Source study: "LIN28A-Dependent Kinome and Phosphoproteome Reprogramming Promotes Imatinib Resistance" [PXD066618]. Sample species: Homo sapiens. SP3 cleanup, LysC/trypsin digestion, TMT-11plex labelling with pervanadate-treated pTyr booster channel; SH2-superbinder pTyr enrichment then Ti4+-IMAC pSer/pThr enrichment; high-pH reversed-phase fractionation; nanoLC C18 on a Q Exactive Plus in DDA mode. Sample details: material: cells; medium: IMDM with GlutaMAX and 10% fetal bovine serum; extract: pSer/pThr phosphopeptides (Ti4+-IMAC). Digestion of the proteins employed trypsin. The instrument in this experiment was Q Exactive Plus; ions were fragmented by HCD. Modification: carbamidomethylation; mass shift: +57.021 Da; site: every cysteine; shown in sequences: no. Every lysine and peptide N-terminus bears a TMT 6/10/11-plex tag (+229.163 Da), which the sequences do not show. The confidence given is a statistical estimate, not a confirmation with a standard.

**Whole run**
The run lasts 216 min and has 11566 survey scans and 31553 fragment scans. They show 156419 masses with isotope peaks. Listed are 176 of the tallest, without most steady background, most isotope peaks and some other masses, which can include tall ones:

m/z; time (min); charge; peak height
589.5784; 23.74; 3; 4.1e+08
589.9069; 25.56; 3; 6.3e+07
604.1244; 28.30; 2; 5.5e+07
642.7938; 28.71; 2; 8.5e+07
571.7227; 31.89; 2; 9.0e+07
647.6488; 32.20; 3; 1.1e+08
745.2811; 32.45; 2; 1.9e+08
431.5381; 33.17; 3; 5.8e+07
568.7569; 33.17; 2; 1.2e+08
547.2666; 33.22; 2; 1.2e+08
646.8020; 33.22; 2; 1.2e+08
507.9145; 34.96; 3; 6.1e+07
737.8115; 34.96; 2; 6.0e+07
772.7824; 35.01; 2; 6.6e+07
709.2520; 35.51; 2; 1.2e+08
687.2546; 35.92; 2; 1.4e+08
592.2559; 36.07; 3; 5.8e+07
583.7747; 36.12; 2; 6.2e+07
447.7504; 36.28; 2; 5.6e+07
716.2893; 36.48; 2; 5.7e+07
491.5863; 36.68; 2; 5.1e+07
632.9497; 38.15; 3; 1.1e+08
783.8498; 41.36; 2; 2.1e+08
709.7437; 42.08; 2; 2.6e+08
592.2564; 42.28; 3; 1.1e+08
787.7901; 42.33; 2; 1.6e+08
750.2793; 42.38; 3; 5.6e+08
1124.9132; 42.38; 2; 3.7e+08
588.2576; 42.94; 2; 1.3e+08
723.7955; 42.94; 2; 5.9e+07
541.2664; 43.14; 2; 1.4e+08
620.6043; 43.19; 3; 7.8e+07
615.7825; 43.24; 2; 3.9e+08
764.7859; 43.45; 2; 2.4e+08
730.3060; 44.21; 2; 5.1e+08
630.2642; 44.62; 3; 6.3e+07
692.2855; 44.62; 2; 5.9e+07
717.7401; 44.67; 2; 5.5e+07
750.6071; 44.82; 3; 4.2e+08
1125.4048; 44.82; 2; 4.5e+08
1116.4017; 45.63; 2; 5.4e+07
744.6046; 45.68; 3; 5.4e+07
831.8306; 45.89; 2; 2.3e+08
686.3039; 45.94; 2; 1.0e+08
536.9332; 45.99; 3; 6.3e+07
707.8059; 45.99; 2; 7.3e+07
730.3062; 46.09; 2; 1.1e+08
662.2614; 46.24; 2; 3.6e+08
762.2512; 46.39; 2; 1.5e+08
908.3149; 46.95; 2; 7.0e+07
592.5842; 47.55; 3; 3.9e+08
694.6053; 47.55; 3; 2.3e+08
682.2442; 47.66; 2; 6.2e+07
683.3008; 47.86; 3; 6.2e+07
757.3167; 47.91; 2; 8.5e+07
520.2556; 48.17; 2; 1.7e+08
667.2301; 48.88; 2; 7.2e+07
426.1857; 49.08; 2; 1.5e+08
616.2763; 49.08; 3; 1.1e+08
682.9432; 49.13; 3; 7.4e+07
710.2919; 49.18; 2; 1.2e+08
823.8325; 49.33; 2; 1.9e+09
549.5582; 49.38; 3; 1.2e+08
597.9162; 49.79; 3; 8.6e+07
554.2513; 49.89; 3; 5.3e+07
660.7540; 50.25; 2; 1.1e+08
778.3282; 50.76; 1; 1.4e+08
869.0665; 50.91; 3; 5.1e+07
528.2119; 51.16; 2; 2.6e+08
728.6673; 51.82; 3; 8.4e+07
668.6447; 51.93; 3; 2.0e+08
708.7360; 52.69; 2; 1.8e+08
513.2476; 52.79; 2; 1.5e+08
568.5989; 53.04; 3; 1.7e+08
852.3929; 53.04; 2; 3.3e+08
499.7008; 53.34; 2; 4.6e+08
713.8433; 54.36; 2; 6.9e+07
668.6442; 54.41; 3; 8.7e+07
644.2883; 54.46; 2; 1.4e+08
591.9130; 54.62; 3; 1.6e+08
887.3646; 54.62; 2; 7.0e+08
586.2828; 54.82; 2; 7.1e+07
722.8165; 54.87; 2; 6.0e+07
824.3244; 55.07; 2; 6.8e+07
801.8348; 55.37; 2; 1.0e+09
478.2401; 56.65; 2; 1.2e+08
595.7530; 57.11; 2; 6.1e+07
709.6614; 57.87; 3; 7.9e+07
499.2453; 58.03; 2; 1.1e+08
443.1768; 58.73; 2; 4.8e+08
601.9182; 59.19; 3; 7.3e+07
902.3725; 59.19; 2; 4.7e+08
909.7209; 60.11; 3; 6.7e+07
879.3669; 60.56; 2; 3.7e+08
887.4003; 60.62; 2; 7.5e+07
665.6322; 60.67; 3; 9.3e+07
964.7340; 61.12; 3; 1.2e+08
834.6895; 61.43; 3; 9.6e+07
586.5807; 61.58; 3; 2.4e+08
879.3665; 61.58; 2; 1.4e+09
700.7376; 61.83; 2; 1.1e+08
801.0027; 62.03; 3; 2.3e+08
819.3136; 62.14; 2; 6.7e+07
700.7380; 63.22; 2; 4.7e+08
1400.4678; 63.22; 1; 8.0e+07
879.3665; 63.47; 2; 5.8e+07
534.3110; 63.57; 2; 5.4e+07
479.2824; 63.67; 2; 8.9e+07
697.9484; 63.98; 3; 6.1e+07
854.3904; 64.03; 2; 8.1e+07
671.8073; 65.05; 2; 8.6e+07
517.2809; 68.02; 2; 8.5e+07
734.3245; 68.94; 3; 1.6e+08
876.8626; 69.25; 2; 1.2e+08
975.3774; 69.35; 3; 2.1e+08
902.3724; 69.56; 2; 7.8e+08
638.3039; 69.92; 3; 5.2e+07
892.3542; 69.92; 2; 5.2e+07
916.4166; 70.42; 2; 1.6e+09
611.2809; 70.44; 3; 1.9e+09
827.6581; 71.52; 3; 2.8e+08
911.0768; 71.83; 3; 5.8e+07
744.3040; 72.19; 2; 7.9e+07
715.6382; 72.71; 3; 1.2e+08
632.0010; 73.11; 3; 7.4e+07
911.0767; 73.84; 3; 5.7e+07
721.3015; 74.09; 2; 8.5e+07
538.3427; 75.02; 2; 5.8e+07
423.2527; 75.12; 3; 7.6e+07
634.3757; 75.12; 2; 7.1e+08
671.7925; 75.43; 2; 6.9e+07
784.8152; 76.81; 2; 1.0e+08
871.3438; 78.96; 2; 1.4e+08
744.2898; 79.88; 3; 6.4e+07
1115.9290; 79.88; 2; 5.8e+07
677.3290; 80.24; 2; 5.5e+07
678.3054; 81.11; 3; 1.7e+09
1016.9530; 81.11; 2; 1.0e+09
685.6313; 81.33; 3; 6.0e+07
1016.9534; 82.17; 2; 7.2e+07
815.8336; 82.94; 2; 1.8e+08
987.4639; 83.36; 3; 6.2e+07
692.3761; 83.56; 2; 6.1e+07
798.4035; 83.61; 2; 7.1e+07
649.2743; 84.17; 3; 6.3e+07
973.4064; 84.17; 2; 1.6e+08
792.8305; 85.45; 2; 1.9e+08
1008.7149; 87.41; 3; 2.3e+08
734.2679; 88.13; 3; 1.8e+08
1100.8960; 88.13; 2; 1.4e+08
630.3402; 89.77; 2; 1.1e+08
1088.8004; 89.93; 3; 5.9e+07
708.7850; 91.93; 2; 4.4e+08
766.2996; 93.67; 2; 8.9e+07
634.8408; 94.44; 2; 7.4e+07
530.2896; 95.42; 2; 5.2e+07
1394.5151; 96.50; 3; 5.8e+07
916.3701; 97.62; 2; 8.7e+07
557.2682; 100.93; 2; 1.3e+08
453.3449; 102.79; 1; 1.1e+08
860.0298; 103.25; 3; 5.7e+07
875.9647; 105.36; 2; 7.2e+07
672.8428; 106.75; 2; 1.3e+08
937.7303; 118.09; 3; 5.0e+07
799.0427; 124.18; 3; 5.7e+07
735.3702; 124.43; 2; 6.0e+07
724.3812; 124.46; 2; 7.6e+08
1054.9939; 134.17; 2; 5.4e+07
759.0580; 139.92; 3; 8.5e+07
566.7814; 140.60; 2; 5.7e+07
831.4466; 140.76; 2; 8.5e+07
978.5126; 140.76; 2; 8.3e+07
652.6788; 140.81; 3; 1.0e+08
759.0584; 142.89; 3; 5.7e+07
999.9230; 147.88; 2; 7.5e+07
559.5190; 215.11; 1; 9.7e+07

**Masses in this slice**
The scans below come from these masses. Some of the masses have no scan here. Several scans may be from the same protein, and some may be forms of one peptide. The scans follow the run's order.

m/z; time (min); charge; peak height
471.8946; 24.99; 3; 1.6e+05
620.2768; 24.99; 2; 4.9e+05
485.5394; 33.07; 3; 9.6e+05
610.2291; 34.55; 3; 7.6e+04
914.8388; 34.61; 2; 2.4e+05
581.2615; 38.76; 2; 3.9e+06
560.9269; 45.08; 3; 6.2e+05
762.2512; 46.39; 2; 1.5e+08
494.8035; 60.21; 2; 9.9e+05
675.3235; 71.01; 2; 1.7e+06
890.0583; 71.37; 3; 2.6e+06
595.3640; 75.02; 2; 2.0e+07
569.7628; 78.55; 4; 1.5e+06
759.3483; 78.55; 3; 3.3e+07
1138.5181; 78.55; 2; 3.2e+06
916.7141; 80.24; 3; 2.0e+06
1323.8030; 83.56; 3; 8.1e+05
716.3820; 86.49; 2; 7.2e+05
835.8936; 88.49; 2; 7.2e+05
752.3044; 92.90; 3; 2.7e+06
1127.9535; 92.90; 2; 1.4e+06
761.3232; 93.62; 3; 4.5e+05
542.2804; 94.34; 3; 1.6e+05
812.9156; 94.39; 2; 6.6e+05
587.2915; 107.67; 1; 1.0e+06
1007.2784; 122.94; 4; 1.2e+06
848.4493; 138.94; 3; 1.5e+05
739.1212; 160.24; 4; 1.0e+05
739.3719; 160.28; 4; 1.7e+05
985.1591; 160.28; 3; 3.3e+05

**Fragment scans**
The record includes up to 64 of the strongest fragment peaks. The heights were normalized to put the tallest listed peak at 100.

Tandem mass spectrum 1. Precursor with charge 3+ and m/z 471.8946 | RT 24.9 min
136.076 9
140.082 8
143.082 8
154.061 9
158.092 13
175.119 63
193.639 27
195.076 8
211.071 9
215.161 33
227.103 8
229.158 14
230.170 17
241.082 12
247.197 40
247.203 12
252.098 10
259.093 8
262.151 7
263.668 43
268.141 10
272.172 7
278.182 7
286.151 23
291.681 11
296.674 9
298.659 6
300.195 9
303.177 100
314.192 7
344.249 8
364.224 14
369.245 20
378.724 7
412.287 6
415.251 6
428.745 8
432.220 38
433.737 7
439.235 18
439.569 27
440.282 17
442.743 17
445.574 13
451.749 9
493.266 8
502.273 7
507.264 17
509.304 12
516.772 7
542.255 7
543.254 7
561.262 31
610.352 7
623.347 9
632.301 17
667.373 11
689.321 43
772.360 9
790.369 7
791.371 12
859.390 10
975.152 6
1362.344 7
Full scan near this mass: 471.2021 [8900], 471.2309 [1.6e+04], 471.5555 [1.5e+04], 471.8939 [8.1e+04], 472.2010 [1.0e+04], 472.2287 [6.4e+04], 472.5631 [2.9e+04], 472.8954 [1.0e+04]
Sequences that fit:
1) RAS(ph)TGAEEQR (0.99)
Source protein: FH2 domain-containing protein 1 (FHDC1, Q9C0D6)
Annotation: 158.092 (y1-NH3); 175.119 (y1); 193.639 (b1++); 229.158 (b2++); 230.170 (intact tag); 241.082 (internal-EE-H2O); 259.093 (internal-EE); 263.668 (b3-H3PO4++); 286.151 (y2-NH3); 303.177 (y2); 314.192 (b4-H3PO4++); 432.220 (y3); 439.235 (parent-H3PO4+++); 439.569 (parent-H3PO4+++ iso1); 440.282 (b2-NH3); 442.743 (b7-H3PO4++); 507.264 (b8-H3PO4++); 543.254 (y4-H2O); 561.262 (y4); 632.301 (y5); 689.321 (y6); 772.360 (y7-H2O); 790.369 (y7); 859.390 (y8-H3PO4)

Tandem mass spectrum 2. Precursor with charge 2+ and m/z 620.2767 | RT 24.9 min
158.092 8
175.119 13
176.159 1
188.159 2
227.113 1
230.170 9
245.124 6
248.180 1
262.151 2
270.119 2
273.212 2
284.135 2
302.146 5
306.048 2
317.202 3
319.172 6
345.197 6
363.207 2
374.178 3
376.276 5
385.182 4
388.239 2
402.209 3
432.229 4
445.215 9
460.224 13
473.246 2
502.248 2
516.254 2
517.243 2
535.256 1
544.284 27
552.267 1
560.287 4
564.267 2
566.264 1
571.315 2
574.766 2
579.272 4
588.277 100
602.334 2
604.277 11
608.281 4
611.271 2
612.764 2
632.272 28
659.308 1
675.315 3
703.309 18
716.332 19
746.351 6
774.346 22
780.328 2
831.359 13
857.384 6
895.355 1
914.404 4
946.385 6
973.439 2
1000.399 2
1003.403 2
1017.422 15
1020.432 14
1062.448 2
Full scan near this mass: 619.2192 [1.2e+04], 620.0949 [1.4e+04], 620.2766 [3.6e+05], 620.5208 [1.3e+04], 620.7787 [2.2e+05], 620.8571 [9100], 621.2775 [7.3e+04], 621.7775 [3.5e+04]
Sequences that fit:
1) DDGDAAM(ox)GSR (0.99)
Source protein: Enhancer of mRNA-decapping protein 4 (EDC4, Q6P2E9)
Annotation: 158.092 (y1-NH3); 175.119 (y1); 230.170 (intact tag); 245.124 (y2-NH3); 262.151 (y2); 302.146 (y3-NH3); 317.202 (a1); 319.172 (y3); 345.197 (b1); 402.209 (y4-CH4SO); 432.229 (a2); 460.224 (b2); 473.246 (y5-CH4SO); 517.243 (b3); 544.284 (y6-CH4SO); 588.277 (parent-CH4SO++); 604.277 (a4); 608.281 (y6); 611.271 (parent-H2O++); 632.272 (b4); 659.308 (y7-CH4SO); 675.315 (a5); 703.309 (b5); 716.332 (y8-CH4SO); 746.351 (a6); 774.346 (b6); 780.328 (y8); 831.359 (y9-CH4SO); 857.384 (b7-CH4SO); 895.355 (y9); 914.404 (b8-CH4SO)

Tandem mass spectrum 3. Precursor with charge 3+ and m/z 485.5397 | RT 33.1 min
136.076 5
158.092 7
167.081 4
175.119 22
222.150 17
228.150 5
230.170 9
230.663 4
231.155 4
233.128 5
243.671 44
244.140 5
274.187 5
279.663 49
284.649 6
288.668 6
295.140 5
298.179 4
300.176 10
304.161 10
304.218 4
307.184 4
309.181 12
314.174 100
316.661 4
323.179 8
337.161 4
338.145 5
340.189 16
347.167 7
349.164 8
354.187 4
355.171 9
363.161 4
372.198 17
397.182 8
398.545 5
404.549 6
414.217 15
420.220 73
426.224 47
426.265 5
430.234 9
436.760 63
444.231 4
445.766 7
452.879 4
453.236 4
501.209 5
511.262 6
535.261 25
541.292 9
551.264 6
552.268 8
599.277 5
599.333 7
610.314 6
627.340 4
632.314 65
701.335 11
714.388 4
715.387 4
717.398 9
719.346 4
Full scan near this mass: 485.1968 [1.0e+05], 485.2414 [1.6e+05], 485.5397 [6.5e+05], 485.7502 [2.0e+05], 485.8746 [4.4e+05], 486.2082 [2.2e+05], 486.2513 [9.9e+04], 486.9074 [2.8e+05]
Sequences that fit:
1) GRDS(ph)PYQS(ph)R (0.99)
Source protein: Serine/arginine-rich splicing factor 9 (SRSF9, Q13242)
Annotation: 136.076 (immonium Y); 158.092 (y1-NH3); 175.119 (y1); 222.150 (b2++); 230.170 (intact tag); 244.140 (y2-H3PO4); 279.663 (b3++); 314.174 (b4-H3PO4++); 316.661 (y5-H3PO4++); 363.161 (b4++); 372.198 (y3-H3PO4); 426.265 (b2-NH3); 444.231 (b6-H3PO4++); 452.879 (parent-H3PO4+++); 535.261 (y4-H3PO4); 541.292 (b3-NH3); 627.340 (b4-H3PO4); 632.314 (y5-H3PO4)

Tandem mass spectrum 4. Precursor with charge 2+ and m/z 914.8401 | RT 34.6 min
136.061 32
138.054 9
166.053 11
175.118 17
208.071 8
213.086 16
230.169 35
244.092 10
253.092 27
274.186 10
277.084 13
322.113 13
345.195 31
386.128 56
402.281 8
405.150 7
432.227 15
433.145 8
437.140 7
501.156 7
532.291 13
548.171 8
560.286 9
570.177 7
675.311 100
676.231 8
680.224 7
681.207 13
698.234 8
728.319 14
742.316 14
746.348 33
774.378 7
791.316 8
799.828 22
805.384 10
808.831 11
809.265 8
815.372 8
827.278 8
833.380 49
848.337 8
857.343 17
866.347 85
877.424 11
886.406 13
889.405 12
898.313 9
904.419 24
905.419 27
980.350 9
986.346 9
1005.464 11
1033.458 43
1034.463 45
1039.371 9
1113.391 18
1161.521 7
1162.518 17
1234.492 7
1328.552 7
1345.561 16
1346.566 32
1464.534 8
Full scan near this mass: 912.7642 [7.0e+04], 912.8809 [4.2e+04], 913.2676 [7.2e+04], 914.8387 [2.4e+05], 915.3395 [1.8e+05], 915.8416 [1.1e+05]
Sequences that fit:
1) DSQDASAEQS(ph)DHDD (0.99)
Source protein: Enhancer of mRNA-decapping protein 4 (EDC4, Q6P2E9)
Annotation: 230.169 (intact tag); 345.195 (b1); 386.128 (y3); 432.227 (b2); 501.156 (y4); 532.291 (a3); 560.286 (b3); 570.177 (y5-H3PO4); 675.311 (b4); 698.234 (y6-H3PO4); 746.348 (b5); 805.384 (a6); 815.372 (b6-H2O); 827.278 (y7-H3PO4); 833.380 (b6); 886.406 (b7-H2O); 898.313 (y8-H3PO4); 904.419 (b7); 905.419 (b7 iso1); 1005.464 (a8); 1033.458 (b8); 1034.463 (b8 iso1); 1161.521 (b9); 1345.561 (b11-H3PO4)

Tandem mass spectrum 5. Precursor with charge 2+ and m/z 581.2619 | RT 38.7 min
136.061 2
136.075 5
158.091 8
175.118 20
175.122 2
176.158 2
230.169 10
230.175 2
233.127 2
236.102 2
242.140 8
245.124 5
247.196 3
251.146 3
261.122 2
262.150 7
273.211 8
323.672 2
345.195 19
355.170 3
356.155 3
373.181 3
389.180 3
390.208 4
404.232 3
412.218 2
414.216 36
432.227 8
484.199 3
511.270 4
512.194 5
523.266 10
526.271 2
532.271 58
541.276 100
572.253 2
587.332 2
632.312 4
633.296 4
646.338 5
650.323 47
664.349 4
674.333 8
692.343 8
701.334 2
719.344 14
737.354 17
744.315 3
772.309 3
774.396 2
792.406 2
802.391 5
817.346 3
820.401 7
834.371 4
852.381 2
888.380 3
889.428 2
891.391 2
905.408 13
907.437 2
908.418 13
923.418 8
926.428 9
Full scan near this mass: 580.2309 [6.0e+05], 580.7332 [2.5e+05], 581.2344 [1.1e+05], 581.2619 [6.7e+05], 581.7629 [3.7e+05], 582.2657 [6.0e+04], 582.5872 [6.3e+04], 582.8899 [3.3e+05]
Sequences that fit:
1) DS(ph)PYQSR (0.99)
Source protein: Serine/arginine-rich splicing factor 9 (SRSF9, Q13242)
Annotation: 136.075 (immonium Y); 158.091 (y1-NH3); 175.118 (y1); 230.169 (intact tag); 233.127 (internal-PY-CO); 245.124 (y2-NH3); 261.122 (internal-PY); 262.150 (y2); 345.195 (b1); 373.181 (y3-NH3); 389.180 (internal-PYQ); 390.208 (y3); 414.216 (b2-H3PO4); 484.199 (a2); 511.270 (b3-H3PO4); 512.194 (b2); 532.271 (parent-H3PO4++); 572.253 (parent-H2O++); 632.312 (y5-H2O); 633.296 (y5-NH3); 650.323 (y5); 674.333 (b4-H3PO4); 719.344 (y6-H3PO4); 744.315 (a4); 772.309 (b4); 802.391 (b5-H3PO4); 889.428 (b6-H3PO4)

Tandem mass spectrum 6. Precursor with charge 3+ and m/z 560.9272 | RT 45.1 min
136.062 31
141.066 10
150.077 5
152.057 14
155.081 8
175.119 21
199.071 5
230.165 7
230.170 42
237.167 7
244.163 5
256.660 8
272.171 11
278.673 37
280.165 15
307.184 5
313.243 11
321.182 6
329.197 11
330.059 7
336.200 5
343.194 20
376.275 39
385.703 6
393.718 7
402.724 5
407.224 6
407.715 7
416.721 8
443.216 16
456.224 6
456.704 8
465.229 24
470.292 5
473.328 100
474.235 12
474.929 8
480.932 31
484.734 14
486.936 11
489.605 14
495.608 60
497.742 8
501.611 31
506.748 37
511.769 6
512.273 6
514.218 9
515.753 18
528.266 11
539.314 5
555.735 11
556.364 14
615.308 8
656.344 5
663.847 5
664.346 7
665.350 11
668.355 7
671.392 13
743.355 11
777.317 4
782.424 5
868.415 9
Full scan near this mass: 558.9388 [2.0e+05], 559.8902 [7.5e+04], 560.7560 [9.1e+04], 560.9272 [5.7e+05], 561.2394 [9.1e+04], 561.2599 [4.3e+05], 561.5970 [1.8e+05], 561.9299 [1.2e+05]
Sequences that fit:
1) RTS(ph)EEDT(ph)PK (0.98)
Source protein: Inhibitor of growth protein 5 (ING5, Q8WYH8)
Annotation: 230.170 (intact tag); 237.167 (y2++); 244.163 (b2++); 278.673 (b3-H3PO4++); 336.200 (y4-H3PO4++); 343.194 (b4-H3PO4++); 376.275 (y1); 407.715 (b5-H3PO4++); 456.704 (b5++); 465.229 (b6-H3PO4++); 470.292 (b2-NH3); 473.328 (y2); 514.218 (b6++); 528.266 (parent-H3PO4+++); 555.735 (b7-H3PO4++); 556.364 (y3-H3PO4); 671.392 (y4-H3PO4)

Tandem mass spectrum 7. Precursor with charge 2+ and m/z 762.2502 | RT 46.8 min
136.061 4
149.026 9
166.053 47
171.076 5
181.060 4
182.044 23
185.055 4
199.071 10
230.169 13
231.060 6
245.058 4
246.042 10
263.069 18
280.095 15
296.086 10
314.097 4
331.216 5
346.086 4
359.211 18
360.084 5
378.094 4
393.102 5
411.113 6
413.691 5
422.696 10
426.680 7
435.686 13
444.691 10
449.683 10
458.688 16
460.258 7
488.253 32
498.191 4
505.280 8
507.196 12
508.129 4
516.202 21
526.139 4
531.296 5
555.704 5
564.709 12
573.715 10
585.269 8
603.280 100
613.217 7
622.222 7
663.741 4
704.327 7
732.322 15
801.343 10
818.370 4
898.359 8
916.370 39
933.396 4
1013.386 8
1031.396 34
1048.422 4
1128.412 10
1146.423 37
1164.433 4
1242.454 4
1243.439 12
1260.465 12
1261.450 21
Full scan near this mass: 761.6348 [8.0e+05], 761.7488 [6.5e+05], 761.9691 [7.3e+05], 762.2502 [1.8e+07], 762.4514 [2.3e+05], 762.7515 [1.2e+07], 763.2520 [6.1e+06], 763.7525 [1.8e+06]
Sequences that fit:
1) EEDES(ph)DDDNM(ox) (0.99)
Source protein: Proteasome subunit alpha type-3 (PSMA3, P25788)
Annotation: 166.053 (y1); 230.169 (intact tag); 231.060 (internal-DD); 263.069 (y2-NH3); 280.095 (y2); 331.216 (a1); 346.086 (internal-DDD); 359.211 (b1); 378.094 (y3-NH3); 460.258 (a2); 488.253 (b2); 585.269 (b3-H2O); 603.280 (b3); 704.327 (a4); 732.322 (b4); 801.343 (b5-H3PO4); 916.370 (b6-H3PO4); 1031.396 (b7-H3PO4); 1146.423 (b8-H3PO4); 1260.465 (b9-H3PO4)

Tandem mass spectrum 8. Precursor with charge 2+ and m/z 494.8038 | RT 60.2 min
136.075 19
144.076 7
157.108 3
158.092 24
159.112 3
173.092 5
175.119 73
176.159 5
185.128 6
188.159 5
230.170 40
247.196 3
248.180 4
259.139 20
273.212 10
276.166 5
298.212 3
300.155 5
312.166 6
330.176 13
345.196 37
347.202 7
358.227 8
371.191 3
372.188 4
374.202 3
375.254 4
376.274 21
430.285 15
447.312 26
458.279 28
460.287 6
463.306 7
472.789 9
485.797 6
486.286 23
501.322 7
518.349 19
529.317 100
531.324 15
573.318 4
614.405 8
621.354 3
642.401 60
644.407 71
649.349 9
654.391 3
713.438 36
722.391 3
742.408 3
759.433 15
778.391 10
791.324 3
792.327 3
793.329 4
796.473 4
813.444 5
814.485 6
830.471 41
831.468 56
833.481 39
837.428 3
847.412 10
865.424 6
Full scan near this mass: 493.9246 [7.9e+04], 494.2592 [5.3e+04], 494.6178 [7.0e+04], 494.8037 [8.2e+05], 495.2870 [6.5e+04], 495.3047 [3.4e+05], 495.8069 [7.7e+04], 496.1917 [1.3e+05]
Sequences that fit:
1) DIAIATR (0.99)
Source protein: ATPase family AAA domain-containing protein 3A (ATAD3A, Q9NVI7) (or a close relative)
Annotation: 157.108 (y1-H2O); 158.092 (y1-NH3); 173.092 (internal-AT); 175.119 (y1); 185.128 (internal-IA); 230.170 (intact tag); 259.139 (y2-NH3); 276.166 (y2); 298.212 (internal-IAI); 330.176 (y3-NH3); 345.196 (b1); 347.202 (y3); 430.285 (a2); 458.279 (b2); 460.287 (y4); 485.797 (parent-H2O++); 486.286 (parent-NH3++); 501.322 (a3); 529.317 (b3); 531.324 (y5); 614.405 (a4); 642.401 (b4); 644.407 (y6); 713.438 (b5); 796.473 (b6-H2O); 814.485 (b6)

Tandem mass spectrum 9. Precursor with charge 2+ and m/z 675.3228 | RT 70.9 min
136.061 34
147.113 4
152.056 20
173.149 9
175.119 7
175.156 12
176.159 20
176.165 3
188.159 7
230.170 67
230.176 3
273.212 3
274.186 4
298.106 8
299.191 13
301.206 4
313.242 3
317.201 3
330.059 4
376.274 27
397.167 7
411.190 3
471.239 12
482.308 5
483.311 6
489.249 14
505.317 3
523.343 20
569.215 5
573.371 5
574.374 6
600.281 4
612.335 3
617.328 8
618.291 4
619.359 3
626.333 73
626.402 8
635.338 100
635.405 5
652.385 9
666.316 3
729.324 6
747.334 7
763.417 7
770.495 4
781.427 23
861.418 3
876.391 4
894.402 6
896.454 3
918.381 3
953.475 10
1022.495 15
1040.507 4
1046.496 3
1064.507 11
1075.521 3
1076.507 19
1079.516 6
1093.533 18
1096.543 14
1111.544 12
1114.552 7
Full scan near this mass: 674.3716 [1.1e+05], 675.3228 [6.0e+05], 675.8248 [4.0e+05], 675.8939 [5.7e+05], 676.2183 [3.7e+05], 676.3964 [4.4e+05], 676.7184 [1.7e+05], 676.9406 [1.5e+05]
Sequences that fit:
1) S(ph)GDEEFK (0.99)
Source protein: A-kinase anchor protein 8 (AKAP8, O43823)
Annotation: 230.170 (intact tag); 376.274 (y1); 397.167 (b1); 471.239 (b3-H3PO4); 523.343 (y2); 569.215 (b3); 600.281 (b4-H3PO4); 626.333 (parent-H3PO4++); 652.385 (y3); 666.316 (parent-H2O++); 729.324 (b5-H3PO4); 763.417 (y4-H2O); 781.427 (y4); 876.391 (b6-H3PO4); 896.454 (y5); 953.475 (y6)

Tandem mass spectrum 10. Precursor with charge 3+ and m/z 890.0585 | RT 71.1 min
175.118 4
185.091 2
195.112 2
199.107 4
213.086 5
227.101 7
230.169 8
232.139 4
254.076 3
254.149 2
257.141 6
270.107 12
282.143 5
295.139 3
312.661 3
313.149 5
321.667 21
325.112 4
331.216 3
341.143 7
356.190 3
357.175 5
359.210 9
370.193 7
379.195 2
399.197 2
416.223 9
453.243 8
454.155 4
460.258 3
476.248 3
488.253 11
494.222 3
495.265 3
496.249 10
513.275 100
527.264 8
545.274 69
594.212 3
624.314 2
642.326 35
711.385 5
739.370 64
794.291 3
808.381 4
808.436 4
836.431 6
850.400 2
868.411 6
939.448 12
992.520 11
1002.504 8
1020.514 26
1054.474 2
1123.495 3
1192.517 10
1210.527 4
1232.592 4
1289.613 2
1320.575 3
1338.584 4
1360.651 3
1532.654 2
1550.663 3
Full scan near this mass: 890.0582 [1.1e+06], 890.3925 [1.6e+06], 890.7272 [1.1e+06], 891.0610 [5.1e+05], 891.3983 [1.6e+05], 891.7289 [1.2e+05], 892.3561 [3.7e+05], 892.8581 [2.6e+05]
Sequences that fit:
1) EEGPPPPSPDGASS(ph)DAEPEPPSGR (0.70)
2) EEGPPPPSPDGAS(ph)SDAEPEPPSGR (0.25)
Localization is not certain.
Source protein: Structural maintenance of chromosomes protein 4 (SMC4, Q9NTJ3)
Annotation (best match): 175.118 (y1); 185.091 (internal-PS); 195.112 (internal-PP); 199.107 (internal-EP-CO); 213.086 (internal-PD); 227.101 (internal-EP); 230.169 (intact tag); 232.139 (y2); 257.141 (y5++); 270.107 (internal-PDG); 282.143 (internal-PPS); 313.149 (y6-NH3++); 331.216 (a1); 341.143 (internal-PDGA); 359.210 (b1); 379.195 (internal-PPPS); 399.197 (y4-NH3); 416.223 (y4); 460.258 (a2); 476.248 (internal-PPPPS); 488.253 (b2); 494.222 (internal-PPSPD); 495.265 (y5-H2O); 496.249 (y5-NH3); 513.275 (y5); 527.264 (b3-H2O); 545.274 (b3); 624.314 (b4-H2O); 642.326 (b4); 808.436 (a6); 836.431 (b6); 850.400 (y8-H2O); 868.411 (y8); 939.448 (y9); 992.520 (a8); 1002.504 (b8-H2O); 1020.514 (b8); 1054.474 (y10); 1123.495 (y11-H3PO4); 1210.527 (y12-H3PO4); 1232.592 (b10); 1289.613 (b11); 1338.584 (y14-H3PO4); 1360.651 (b12); 1550.663 (y16-H3PO4)

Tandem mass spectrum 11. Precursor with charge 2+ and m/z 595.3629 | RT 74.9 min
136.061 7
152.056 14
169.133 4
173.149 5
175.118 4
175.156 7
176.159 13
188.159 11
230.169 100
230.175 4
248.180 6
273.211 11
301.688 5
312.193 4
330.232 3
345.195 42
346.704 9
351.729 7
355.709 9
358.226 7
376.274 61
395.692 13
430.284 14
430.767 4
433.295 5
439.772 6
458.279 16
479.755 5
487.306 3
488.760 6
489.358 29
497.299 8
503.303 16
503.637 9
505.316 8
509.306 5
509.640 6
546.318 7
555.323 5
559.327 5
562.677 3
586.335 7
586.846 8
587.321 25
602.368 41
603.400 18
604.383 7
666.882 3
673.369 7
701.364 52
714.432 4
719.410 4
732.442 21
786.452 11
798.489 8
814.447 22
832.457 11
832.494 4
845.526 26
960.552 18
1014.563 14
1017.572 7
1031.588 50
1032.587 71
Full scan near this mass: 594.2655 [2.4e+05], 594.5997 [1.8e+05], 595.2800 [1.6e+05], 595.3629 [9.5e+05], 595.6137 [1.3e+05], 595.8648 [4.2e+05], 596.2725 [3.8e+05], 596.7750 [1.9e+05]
Sequences that fit:
1) DLEGIGK (0.60)
2) anything else (0.40)
Source protein: Dystonin (DST, Q03001), if the peptide is right
Annotation: 230.169 (intact tag); 345.195 (b1); 376.274 (y1); 430.284 (a2); 433.295 (y2); 458.279 (b2); 559.327 (a3); 586.846 (parent-NH3++); 587.321 (b3); 603.400 (y4); 714.432 (y5-H2O); 732.442 (y5); 786.452 (a6); 814.447 (b6); 845.526 (y6)

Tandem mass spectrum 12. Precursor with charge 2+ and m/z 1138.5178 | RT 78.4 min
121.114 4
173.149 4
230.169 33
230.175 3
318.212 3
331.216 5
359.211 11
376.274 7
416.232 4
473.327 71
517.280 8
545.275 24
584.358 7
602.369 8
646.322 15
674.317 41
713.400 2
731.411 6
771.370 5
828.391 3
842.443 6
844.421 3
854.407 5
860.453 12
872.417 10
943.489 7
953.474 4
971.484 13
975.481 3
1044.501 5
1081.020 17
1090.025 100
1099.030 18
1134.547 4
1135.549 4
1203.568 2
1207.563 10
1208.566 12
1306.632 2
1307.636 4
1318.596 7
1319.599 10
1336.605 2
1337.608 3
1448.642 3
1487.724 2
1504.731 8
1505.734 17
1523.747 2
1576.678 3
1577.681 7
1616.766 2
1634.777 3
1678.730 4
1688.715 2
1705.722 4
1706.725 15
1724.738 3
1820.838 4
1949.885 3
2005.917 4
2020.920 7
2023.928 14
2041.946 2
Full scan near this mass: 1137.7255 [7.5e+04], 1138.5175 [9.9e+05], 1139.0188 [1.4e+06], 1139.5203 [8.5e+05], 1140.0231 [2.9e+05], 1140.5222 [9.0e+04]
Sequences that fit:
1) EGEEPTVYS(ph)DEEEPK (0.99)
Source protein: Membrane-associated progesterone receptor component 1 (PGRMC1, O00264)
Annotation: 230.169 (intact tag); 331.216 (a1); 359.211 (b1); 376.274 (y1); 416.232 (b2); 473.327 (y2); 517.280 (a3); 545.275 (b3); 584.358 (y3-H2O); 602.369 (y3); 646.322 (a4); 674.317 (b4); 713.400 (y4-H2O); 731.411 (y4); 771.370 (b5); 842.443 (y5-H2O); 844.421 (a6); 854.407 (b6-H2O); 860.453 (y5); 872.417 (b6); 943.489 (a7); 953.474 (b7-H2O); 971.484 (b7); 975.481 (y6); 1044.501 (y7-H3PO4); 1134.547 (b8); 1135.549 (b8 iso1); 1203.568 (b9-H3PO4); 1207.563 (y8-H3PO4); 1208.566 (y8-H3PO4 iso1); 1306.632 (y9-H3PO4); 1318.596 (b10-H3PO4); 1319.599 (b10-H3PO4 iso1); 1504.731 (y11-H3PO4); 1576.678 (b12-H3PO4); 1705.722 (b13-H3PO4)

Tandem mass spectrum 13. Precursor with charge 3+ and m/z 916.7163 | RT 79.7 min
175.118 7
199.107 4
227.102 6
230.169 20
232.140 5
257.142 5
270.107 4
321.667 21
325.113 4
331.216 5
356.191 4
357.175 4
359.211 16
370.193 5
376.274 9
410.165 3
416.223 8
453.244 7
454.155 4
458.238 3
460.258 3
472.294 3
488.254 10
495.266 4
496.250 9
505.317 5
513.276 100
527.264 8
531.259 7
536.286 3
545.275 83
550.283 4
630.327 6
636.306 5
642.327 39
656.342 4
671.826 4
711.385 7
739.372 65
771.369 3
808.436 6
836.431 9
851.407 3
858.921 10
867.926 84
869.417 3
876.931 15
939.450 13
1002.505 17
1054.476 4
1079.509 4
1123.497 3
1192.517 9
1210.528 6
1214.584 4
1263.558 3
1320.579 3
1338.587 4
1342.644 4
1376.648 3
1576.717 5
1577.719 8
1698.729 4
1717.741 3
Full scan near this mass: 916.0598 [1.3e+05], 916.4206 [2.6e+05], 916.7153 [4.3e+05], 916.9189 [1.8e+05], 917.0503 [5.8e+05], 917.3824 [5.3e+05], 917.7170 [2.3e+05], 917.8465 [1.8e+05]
Sequences that fit:
1) EEGPPPPS(ph)PDGASS(ph)DAEPEPPSGR (0.80)
2) EEGPPPPS(ph)PDGAS(ph)SDAEPEPPSGR (0.20)
Localization is not certain.
Source protein: Structural maintenance of chromosomes protein 4 (SMC4, Q9NTJ3)
Annotation (best match): 175.118 (y1); 199.107 (internal-EP-CO); 227.102 (internal-EP); 230.169 (intact tag); 232.140 (y2); 257.142 (y5++); 270.107 (internal-PDG); 331.216 (a1); 359.211 (b1); 416.223 (y4); 460.258 (a2); 488.254 (b2); 495.266 (y5-H2O); 496.250 (y5-NH3); 513.276 (y5); 527.264 (b3-H2O); 545.275 (b3); 642.327 (b4); 808.436 (a6); 836.431 (b6); 939.450 (y9); 1002.505 (b8-H3PO4); 1054.476 (y10); 1123.497 (y11-H3PO4); 1210.528 (y12-H3PO4); 1214.584 (b10-H3PO4); 1338.587 (y14-H3PO4); 1342.644 (b12-H3PO4)

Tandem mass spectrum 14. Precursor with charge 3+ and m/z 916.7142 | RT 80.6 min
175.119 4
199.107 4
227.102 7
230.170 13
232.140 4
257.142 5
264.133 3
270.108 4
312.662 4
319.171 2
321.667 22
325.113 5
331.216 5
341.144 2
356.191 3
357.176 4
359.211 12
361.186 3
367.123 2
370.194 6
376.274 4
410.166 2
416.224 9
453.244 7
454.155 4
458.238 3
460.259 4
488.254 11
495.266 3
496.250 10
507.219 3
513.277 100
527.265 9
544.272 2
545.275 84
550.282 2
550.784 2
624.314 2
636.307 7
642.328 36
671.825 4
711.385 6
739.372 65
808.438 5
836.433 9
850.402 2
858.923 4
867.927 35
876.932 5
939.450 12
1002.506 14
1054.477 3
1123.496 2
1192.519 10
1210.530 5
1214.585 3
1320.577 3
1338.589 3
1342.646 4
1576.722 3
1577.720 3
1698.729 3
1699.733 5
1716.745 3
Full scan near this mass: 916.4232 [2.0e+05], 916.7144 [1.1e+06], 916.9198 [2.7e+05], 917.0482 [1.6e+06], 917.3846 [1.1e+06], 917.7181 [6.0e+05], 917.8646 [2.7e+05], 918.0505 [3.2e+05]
Sequences that fit:
1) EEGPPPPS(ph)PDGASS(ph)DAEPEPPSGR (0.80)
2) EEGPPPPS(ph)PDGAS(ph)SDAEPEPPSGR (0.20)
Localization is not certain.
Source protein: Structural maintenance of chromosomes protein 4 (SMC4, Q9NTJ3)
Annotation (best match): 175.119 (y1); 199.107 (internal-EP-CO); 227.102 (internal-EP); 230.170 (intact tag); 232.140 (y2); 257.142 (y5++); 270.108 (internal-PDG); 319.171 (y3); 331.216 (a1); 341.144 (internal-PDGA); 359.211 (b1); 361.186 (y7-H2O++); 370.194 (y7++); 416.224 (y4); 460.259 (a2); 488.254 (b2); 495.266 (y5-H2O); 496.250 (y5-NH3); 513.277 (y5); 527.265 (b3-H2O); 545.275 (b3); 624.314 (b4-H2O); 642.328 (b4); 808.438 (a6); 836.433 (b6); 850.402 (y8-H2O); 939.450 (y9); 1002.506 (b8-H3PO4); 1054.477 (y10); 1123.496 (y11-H3PO4); 1210.530 (y12-H3PO4); 1214.585 (b10-H3PO4); 1338.589 (y14-H3PO4); 1342.646 (b12-H3PO4)

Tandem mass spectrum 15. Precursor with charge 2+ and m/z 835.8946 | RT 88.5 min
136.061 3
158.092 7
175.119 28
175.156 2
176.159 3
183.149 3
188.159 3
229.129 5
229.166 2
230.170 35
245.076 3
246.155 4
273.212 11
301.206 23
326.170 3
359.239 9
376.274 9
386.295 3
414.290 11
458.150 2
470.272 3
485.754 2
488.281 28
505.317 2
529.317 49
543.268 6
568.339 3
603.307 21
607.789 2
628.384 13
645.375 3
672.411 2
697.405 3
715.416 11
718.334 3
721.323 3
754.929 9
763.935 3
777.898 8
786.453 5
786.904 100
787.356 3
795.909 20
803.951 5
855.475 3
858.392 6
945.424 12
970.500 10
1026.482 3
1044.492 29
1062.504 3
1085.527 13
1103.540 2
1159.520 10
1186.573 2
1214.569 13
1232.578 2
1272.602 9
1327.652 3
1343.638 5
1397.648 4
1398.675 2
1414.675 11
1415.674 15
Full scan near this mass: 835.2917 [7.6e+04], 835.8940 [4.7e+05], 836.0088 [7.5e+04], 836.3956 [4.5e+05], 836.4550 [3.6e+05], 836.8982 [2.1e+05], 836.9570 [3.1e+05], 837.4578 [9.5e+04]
Sequences that fit:
1) ALDVSAS(ph)DDEIAR (0.99)
Source protein: Acylamino-acid-releasing enzyme (APEH, P13798)
Annotation: 158.092 (y1-NH3); 175.119 (y1); 229.129 (y2-NH3); 230.170 (intact tag); 245.076 (internal-DE); 246.155 (y2); 273.212 (a1); 301.206 (b1); 359.239 (y3); 386.295 (a2); 414.290 (b2); 470.272 (y4-H2O); 488.281 (y4); 529.317 (b3); 603.307 (y5); 628.384 (b4); 697.405 (b5-H2O); 715.416 (b5); 718.334 (y6); 786.453 (b6); 786.904 (parent-H3PO4++); 787.356 (y7-H3PO4); 855.475 (b7-H3PO4); 858.392 (y8-H3PO4); 945.424 (y9-H3PO4); 970.500 (b8-H3PO4); 1044.492 (y10-H3PO4); 1085.527 (b9-H3PO4); 1159.520 (y11-H3PO4); 1214.569 (b10-H3PO4); 1272.602 (y12-H3PO4); 1327.652 (b11-H3PO4)

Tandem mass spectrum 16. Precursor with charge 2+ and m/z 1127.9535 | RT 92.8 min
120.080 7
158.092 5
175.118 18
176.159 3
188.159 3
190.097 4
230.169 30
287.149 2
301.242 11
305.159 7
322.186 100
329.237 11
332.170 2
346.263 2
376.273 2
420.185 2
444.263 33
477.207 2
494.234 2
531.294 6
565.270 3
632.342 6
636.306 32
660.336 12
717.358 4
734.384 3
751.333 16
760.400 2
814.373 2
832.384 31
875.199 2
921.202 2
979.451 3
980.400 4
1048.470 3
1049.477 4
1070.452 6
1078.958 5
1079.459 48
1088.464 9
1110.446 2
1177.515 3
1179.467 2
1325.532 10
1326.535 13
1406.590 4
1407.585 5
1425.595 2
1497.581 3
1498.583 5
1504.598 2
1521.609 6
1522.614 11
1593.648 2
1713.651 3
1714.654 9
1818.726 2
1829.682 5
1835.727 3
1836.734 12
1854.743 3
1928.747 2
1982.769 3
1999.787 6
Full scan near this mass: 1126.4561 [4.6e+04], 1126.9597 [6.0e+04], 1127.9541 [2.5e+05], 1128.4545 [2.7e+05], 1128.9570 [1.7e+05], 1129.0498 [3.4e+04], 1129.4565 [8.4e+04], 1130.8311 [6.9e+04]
Sequences that fit:
1) VDSEGDFS(ph)ENDDAAGDFR (0.99)
Source protein: A-kinase anchor protein 8 (AKAP8, O43823)
Annotation: 120.080 (immonium F); 158.092 (y1-NH3); 175.118 (y1); 230.169 (intact tag); 301.242 (a1); 305.159 (y2-NH3); 322.186 (y2); 329.237 (b1); 420.185 (y3-NH3); 444.263 (b2); 477.207 (y4-NH3); 494.234 (y4); 531.294 (b3); 565.270 (y5); 632.342 (a4); 636.306 (y6); 660.336 (b4); 717.358 (b5); 751.333 (y7); 814.373 (b6-H2O); 832.384 (b6); 979.451 (b7); 980.400 (y9); 1048.470 (b8-H3PO4); 1049.477 (b8-H3PO4 iso1); 1078.958 (parent-H3PO4++); 1177.515 (b9-H3PO4); 1325.532 (y12-H3PO4); 1326.535 (y12-H3PO4 iso1); 1406.590 (b11-H3PO4); 1407.585 (b11-H3PO4 iso1); 1497.581 (y14-H3PO4); 1521.609 (b12-H3PO4); 1522.614 (b12-H3PO4 iso1); 1713.651 (y16-H3PO4); 1835.727 (b16-H3PO4)

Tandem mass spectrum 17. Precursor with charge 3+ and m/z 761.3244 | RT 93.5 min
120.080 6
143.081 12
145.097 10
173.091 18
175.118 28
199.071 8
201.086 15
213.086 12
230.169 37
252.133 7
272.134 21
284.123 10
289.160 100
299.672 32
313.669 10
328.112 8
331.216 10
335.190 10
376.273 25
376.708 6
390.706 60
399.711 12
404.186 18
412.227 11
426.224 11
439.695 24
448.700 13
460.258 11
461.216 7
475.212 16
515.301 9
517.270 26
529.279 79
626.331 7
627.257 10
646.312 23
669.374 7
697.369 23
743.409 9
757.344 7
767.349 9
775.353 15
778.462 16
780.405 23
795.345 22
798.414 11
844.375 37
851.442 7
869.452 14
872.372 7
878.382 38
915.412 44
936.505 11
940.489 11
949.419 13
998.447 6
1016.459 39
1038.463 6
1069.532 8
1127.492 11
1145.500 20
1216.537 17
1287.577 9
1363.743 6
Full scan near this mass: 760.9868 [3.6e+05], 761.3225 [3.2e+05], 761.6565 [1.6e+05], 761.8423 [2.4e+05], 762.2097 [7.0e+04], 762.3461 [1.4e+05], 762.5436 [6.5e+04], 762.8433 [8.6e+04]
Sequences that fit:
1) TES(ph)PATAAETAS(ph)EELDNR with an M+1 precursor (0.99)
Source protein: Structural maintenance of chromosomes protein 4 (SMC4, Q9NTJ3)
Annotation: 143.081 (internal-AA); 145.097 (internal-AT-CO); 173.091 (internal-AT); 175.118 (y1); 201.086 (internal-AE); 230.169 (intact tag); 272.134 (y2-NH3); 289.160 (y2); 331.216 (b1); 404.186 (y3); 460.258 (b2); 517.270 (y4); 529.279 (b3-H3PO4); 626.331 (b4-H3PO4); 627.257 (b3); 646.312 (y5); 697.369 (b5-H3PO4); 757.344 (y6-H2O); 767.349 (a5); 775.353 (y6); 795.345 (b5); 798.414 (b6-H3PO4); 844.375 (y7-H3PO4); 869.452 (b7-H3PO4); 878.382 (b6-H2O); 915.412 (y8-H3PO4); 940.489 (b8-H3PO4); 949.419 (b7-H2O); 1016.459 (y9-H3PO4); 1038.463 (b8); 1069.532 (b9-H3PO4); 1145.500 (y10-H3PO4); 1216.537 (y11-H3PO4); 1287.577 (y12-H3PO4)

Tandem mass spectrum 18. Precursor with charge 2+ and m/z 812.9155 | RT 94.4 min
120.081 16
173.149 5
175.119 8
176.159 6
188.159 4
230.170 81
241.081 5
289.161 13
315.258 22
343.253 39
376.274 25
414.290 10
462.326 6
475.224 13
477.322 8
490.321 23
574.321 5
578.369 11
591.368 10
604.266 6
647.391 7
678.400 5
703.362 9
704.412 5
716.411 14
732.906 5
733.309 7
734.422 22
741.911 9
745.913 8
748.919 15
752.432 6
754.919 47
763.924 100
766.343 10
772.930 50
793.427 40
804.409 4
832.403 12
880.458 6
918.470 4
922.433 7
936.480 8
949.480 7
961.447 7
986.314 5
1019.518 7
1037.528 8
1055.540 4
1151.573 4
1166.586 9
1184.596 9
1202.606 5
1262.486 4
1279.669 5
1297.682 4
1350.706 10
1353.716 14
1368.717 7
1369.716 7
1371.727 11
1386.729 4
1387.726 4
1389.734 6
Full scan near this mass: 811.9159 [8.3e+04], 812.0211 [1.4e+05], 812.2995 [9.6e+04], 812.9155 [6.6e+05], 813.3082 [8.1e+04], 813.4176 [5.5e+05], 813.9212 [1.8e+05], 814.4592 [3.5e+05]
Sequences that fit:
1) LFTSDSS(ph)TTK (0.95)
Source protein: Cell division cycle protein 27 homolog (CDC27, P30260)
Annotation: 120.081 (immonium F); 230.170 (intact tag); 315.258 (a1); 343.253 (b1); 376.274 (y1); 462.326 (a2); 477.322 (y2); 490.321 (b2); 578.369 (y3); 591.368 (b3); 647.391 (y4-H3PO4); 678.400 (b4); 734.422 (y5-H3PO4); 763.924 (parent-H3PO4++); 793.427 (b5); 832.403 (y5); 880.458 (b6); 936.480 (y7-H3PO4); 949.480 (b7-H3PO4); 1037.528 (y8-H3PO4); 1151.573 (b9-H3PO4); 1184.596 (y9-H3PO4)

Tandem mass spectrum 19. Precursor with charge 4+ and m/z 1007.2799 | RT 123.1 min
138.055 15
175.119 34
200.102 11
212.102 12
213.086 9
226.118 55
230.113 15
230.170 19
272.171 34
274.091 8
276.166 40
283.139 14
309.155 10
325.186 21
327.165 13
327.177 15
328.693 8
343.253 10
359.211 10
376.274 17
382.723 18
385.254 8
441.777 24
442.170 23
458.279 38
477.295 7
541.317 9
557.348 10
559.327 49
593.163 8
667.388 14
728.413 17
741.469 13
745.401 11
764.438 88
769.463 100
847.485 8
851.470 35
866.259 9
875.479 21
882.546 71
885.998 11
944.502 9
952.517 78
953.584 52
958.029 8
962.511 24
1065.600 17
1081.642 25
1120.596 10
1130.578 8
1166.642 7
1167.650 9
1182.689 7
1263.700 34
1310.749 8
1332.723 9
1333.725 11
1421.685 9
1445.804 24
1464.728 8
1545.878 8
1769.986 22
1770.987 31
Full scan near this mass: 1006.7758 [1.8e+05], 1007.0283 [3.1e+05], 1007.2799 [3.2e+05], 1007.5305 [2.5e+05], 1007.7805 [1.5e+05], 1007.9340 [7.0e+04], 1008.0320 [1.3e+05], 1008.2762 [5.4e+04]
Sequences that fit:
1) EVTPILAQTQSSGPQTSTTPQVLS(ph)PTITSPPNALPR with an M+2 precursor (0.98)
Source protein: Cell division cycle protein 27 homolog (CDC27, P30260)
Annotation: 175.119 (y1); 200.102 (internal-AQ); 212.102 (internal-PN); 226.118 (internal-PQ); 230.113 (internal-QT); 230.170 (intact tag); 272.171 (y2); 283.139 (internal-GPQ); 309.155 (internal-PPN); 325.186 (internal-PQV); 327.165 (internal-PQT); 359.211 (b1); 382.723 (y7++); 385.254 (y3); 458.279 (b2); 541.317 (b3-H2O); 559.327 (b3); 667.388 (y6); 741.469 (a5); 764.438 (y7); 769.463 (b5); 851.470 (y8); 882.546 (b6); 952.517 (y9); 953.584 (b7); 1065.600 (y10); 1081.642 (b8); 1166.642 (y11); 1167.650 (y11 iso1); 1182.689 (b9); 1263.700 (y12); 1310.749 (b10); 1332.723 (y13-H3PO4); 1333.725 (y13-H3PO4 iso1); 1421.685 (y27++); 1445.804 (y14-H3PO4); 1769.986 (y17-H3PO4); 1770.987 (y17-H3PO4 iso1)

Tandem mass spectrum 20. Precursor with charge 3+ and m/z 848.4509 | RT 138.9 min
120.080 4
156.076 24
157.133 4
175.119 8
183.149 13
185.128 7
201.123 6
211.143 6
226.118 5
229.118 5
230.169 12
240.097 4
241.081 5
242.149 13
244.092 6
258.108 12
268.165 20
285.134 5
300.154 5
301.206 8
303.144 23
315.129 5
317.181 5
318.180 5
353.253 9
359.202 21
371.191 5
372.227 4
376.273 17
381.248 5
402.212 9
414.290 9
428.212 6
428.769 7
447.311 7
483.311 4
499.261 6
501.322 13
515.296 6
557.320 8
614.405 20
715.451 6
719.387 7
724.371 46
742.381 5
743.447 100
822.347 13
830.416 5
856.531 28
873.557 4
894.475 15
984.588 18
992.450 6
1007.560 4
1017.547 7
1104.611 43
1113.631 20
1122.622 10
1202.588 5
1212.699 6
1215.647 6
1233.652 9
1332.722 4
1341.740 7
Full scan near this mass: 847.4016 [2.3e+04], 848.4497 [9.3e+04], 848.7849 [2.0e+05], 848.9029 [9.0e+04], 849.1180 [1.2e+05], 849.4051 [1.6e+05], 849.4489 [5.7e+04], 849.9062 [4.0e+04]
Sequences that fit:
1) ALSLELQEVEPLGLPQAS(ph)PSR (0.99)
Source protein: Enhancer of mRNA-decapping protein 4 (EDC4, Q6P2E9)
Annotation: 175.119 (y1); 183.149 (internal-PL-CO); 201.123 (internal-LS); 211.143 (internal-PL); 226.118 (internal-PQ); 229.118 (internal-EV); 230.169 (intact tag); 240.097 (internal-QE-H2O); 242.149 (internal-LQ); 258.108 (internal-QE); 268.165 (internal-PLG); 301.206 (b1); 359.202 (y3); 371.191 (internal-ELQ); 381.248 (internal-PLGL); 414.290 (b2); 483.311 (b3-H2O); 499.261 (y5-H3PO4); 501.322 (b3); 614.405 (b4); 715.451 (a5); 724.371 (y7-H3PO4); 743.447 (b5); 822.347 (y7); 856.531 (b6); 894.475 (y9-H3PO4); 984.588 (b7); 992.450 (y9); 1007.560 (y10-H3PO4); 1104.611 (y11-H3PO4); 1113.631 (b8); 1202.588 (y11); 1212.699 (b9); 1233.652 (y12-H3PO4); 1332.722 (y13-H3PO4); 1341.740 (b10)

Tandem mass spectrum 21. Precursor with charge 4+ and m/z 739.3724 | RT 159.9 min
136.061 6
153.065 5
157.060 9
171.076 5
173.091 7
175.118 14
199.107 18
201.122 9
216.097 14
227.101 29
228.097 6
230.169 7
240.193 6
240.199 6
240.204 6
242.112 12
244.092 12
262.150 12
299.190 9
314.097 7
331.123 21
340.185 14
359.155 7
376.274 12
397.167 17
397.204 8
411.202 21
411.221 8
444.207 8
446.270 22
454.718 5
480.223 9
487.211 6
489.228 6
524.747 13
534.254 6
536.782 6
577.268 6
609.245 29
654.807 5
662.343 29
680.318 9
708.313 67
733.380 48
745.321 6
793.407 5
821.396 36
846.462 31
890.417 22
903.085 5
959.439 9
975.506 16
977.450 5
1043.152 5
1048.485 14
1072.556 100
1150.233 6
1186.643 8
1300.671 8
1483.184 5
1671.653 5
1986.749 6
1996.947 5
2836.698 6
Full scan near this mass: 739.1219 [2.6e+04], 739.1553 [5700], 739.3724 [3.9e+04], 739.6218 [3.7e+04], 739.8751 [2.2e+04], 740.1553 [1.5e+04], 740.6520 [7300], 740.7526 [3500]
Sequences that fit:
1) S(ph)PDVISSASTALSQDIPEIASEALSR with an M+1 precursor (0.99)
Source protein: Enhancer of mRNA-decapping protein 4 (EDC4, Q6P2E9)
Annotation: 173.091 (internal-TA); 175.118 (y1); 199.107 (internal-PE-CO); 201.122 (internal-IS); 216.097 (internal-SQ); 227.101 (internal-PE); 230.169 (intact tag); 244.092 (internal-QD); 262.150 (y2); 331.123 (internal-SQD); 340.185 (internal-IPE); 359.155 (internal-ASEA); 397.167 (b1); 411.221 (internal-PEIA); 444.207 (internal-LSQD); 446.270 (y4); 536.782 (y10++); 609.245 (b3); 662.343 (y6); 680.318 (a4); 708.313 (b4); 733.380 (y7); 793.407 (a5); 821.396 (b5); 846.462 (y8); 890.417 (b6-H2O); 975.506 (y9); 977.450 (b7-H2O); 1048.485 (b8-H2O); 1072.556 (y10); 1300.671 (y12)

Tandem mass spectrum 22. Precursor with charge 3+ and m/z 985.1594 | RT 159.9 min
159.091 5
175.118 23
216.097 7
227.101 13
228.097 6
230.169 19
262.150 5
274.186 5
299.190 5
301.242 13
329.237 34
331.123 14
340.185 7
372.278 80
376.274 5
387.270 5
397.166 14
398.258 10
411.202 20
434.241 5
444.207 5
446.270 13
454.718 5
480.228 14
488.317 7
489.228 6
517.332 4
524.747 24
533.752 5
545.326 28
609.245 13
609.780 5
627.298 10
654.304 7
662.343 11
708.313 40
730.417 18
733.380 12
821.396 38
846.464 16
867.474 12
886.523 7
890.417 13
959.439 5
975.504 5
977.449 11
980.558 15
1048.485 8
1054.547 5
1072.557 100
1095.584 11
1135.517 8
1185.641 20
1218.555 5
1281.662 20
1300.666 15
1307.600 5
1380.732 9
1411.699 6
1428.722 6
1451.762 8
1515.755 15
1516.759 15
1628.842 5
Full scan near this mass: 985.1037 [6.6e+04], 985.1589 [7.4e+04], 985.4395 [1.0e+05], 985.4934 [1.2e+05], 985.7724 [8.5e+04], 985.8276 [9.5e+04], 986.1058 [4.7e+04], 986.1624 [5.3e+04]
Sequences that fit:
1) S(ph)PDVISSASTALSQDIPEIASEALSR (0.99)
Source protein: Enhancer of mRNA-decapping protein 4 (EDC4, Q6P2E9)
Annotation: 175.118 (y1); 216.097 (internal-SQ); 227.101 (internal-PE); 230.169 (intact tag); 262.150 (y2); 331.123 (internal-SQD); 340.185 (internal-IPE); 397.166 (b1); 444.207 (internal-LSQD); 446.270 (y4); 609.245 (b3); 627.298 (internal-PEIASE); 662.343 (y6); 708.313 (b4); 733.380 (y7); 821.396 (b5); 846.464 (y8); 890.417 (b6-H2O); 975.504 (y9); 977.449 (b7-H2O); 1048.485 (b8-H2O); 1054.547 (y10-H2O); 1072.557 (y10); 1135.517 (b9-H2O); 1185.641 (y11); 1300.666 (y12); 1307.600 (b11-H2O); 1411.699 (y13-NH3); 1428.722 (y13); 1515.755 (y14); 1516.759 (y14 iso1); 1628.842 (y15)

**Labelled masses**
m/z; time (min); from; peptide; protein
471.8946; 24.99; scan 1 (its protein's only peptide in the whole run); RAS(ph)TGAEEQR; FHDC1 (rests on one peptide)
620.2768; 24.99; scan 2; DDGDAAM(ox)GSR; EDC4
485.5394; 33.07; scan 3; GRDS(ph)PYQS(ph)R; SRSF9
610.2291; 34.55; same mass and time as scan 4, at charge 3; DSQDASAEQS(ph)DHDD; EDC4
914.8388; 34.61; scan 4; DSQDASAEQS(ph)DHDD; EDC4
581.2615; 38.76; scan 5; DS(ph)PYQSR; SRSF9
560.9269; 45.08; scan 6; RTS(ph)EEDT(ph)PK; ING5
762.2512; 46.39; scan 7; EEDES(ph)DDDNM(ox); PSMA3
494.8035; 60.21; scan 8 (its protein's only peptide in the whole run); DIAIATR; ATAD3A (or a close relative) (rests on one peptide)
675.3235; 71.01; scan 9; S(ph)GDEEFK; AKAP8
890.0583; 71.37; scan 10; EEGPPPPSPDGASS(ph)DAEPEPPSGR (site uncertain); SMC4
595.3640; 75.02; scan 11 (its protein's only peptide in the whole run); DLEGIGK (uncertain); DST, if the peptide is right (rests on one peptide)
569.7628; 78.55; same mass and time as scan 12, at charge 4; EGEEPTVYS(ph)DEEEPK; PGRMC1
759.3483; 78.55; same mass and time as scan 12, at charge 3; EGEEPTVYS(ph)DEEEPK; PGRMC1
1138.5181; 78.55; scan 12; EGEEPTVYS(ph)DEEEPK; PGRMC1
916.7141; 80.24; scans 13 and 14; EEGPPPPS(ph)PDGASS(ph)DAEPEPPSGR (site uncertain); SMC4
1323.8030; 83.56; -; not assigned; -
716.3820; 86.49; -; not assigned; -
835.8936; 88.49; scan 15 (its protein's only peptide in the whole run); ALDVSAS(ph)DDEIAR; APEH (rests on one peptide)
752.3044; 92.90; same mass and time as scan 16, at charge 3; VDSEGDFS(ph)ENDDAAGDFR; AKAP8
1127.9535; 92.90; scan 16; VDSEGDFS(ph)ENDDAAGDFR; AKAP8
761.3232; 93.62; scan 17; TES(ph)PATAAETAS(ph)EELDNR with an M+1 precursor; SMC4
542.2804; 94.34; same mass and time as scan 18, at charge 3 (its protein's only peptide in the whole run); LFTSDSS(ph)TTK; CDC27 (rests on one peptide)
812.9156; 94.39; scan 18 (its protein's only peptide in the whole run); LFTSDSS(ph)TTK; CDC27 (rests on one peptide)
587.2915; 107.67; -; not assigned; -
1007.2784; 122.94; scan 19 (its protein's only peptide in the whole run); EVTPILAQTQSSGPQTSTTPQVLS(ph)PTITSPPNALPR with an M+2 precursor; CDC27 (rests on one peptide)
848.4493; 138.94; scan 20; ALSLELQEVEPLGLPQAS(ph)PSR; EDC4
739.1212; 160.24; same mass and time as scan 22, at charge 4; S(ph)PDVISSASTALSQDIPEIASEALSR; EDC4
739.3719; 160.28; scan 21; S(ph)PDVISSASTALSQDIPEIASEALSR with an M+1 precursor; EDC4
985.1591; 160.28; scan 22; S(ph)PDVISSASTALSQDIPEIASEALSR; EDC4

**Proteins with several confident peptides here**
- Scans 2, 4, 20, 21 and 22: 4 peptides of Enhancer of mRNA-decapping protein 4 (EDC4, Q6P2E9). These scans cover residues 706-726, 729-754, 870-883 and 928-937 of its 1401 residues.
- Scans 3 and 5: 2 peptides of Serine/arginine-rich splicing factor 9 (SRSF9, Q13242). These scans cover residues 201-209 of its 221 residues.
- Scans 9 and 16: 2 peptides of A-kinase anchor protein 8 (AKAP8, O43823). These scans cover residues 321-345 of its 692 residues.
- Scans 10, 13, 14 and 17: 2 peptides of Structural maintenance of chromosomes protein 4 (SMC4, Q9NTJ3). These scans cover residues 15-56 of its 1288 residues.
- Scans 18 and 19: 2 peptides of Cell division cycle protein 27 homolog (CDC27, P30260). These scans cover residues 341-376 and 381-390 of its 824 residues.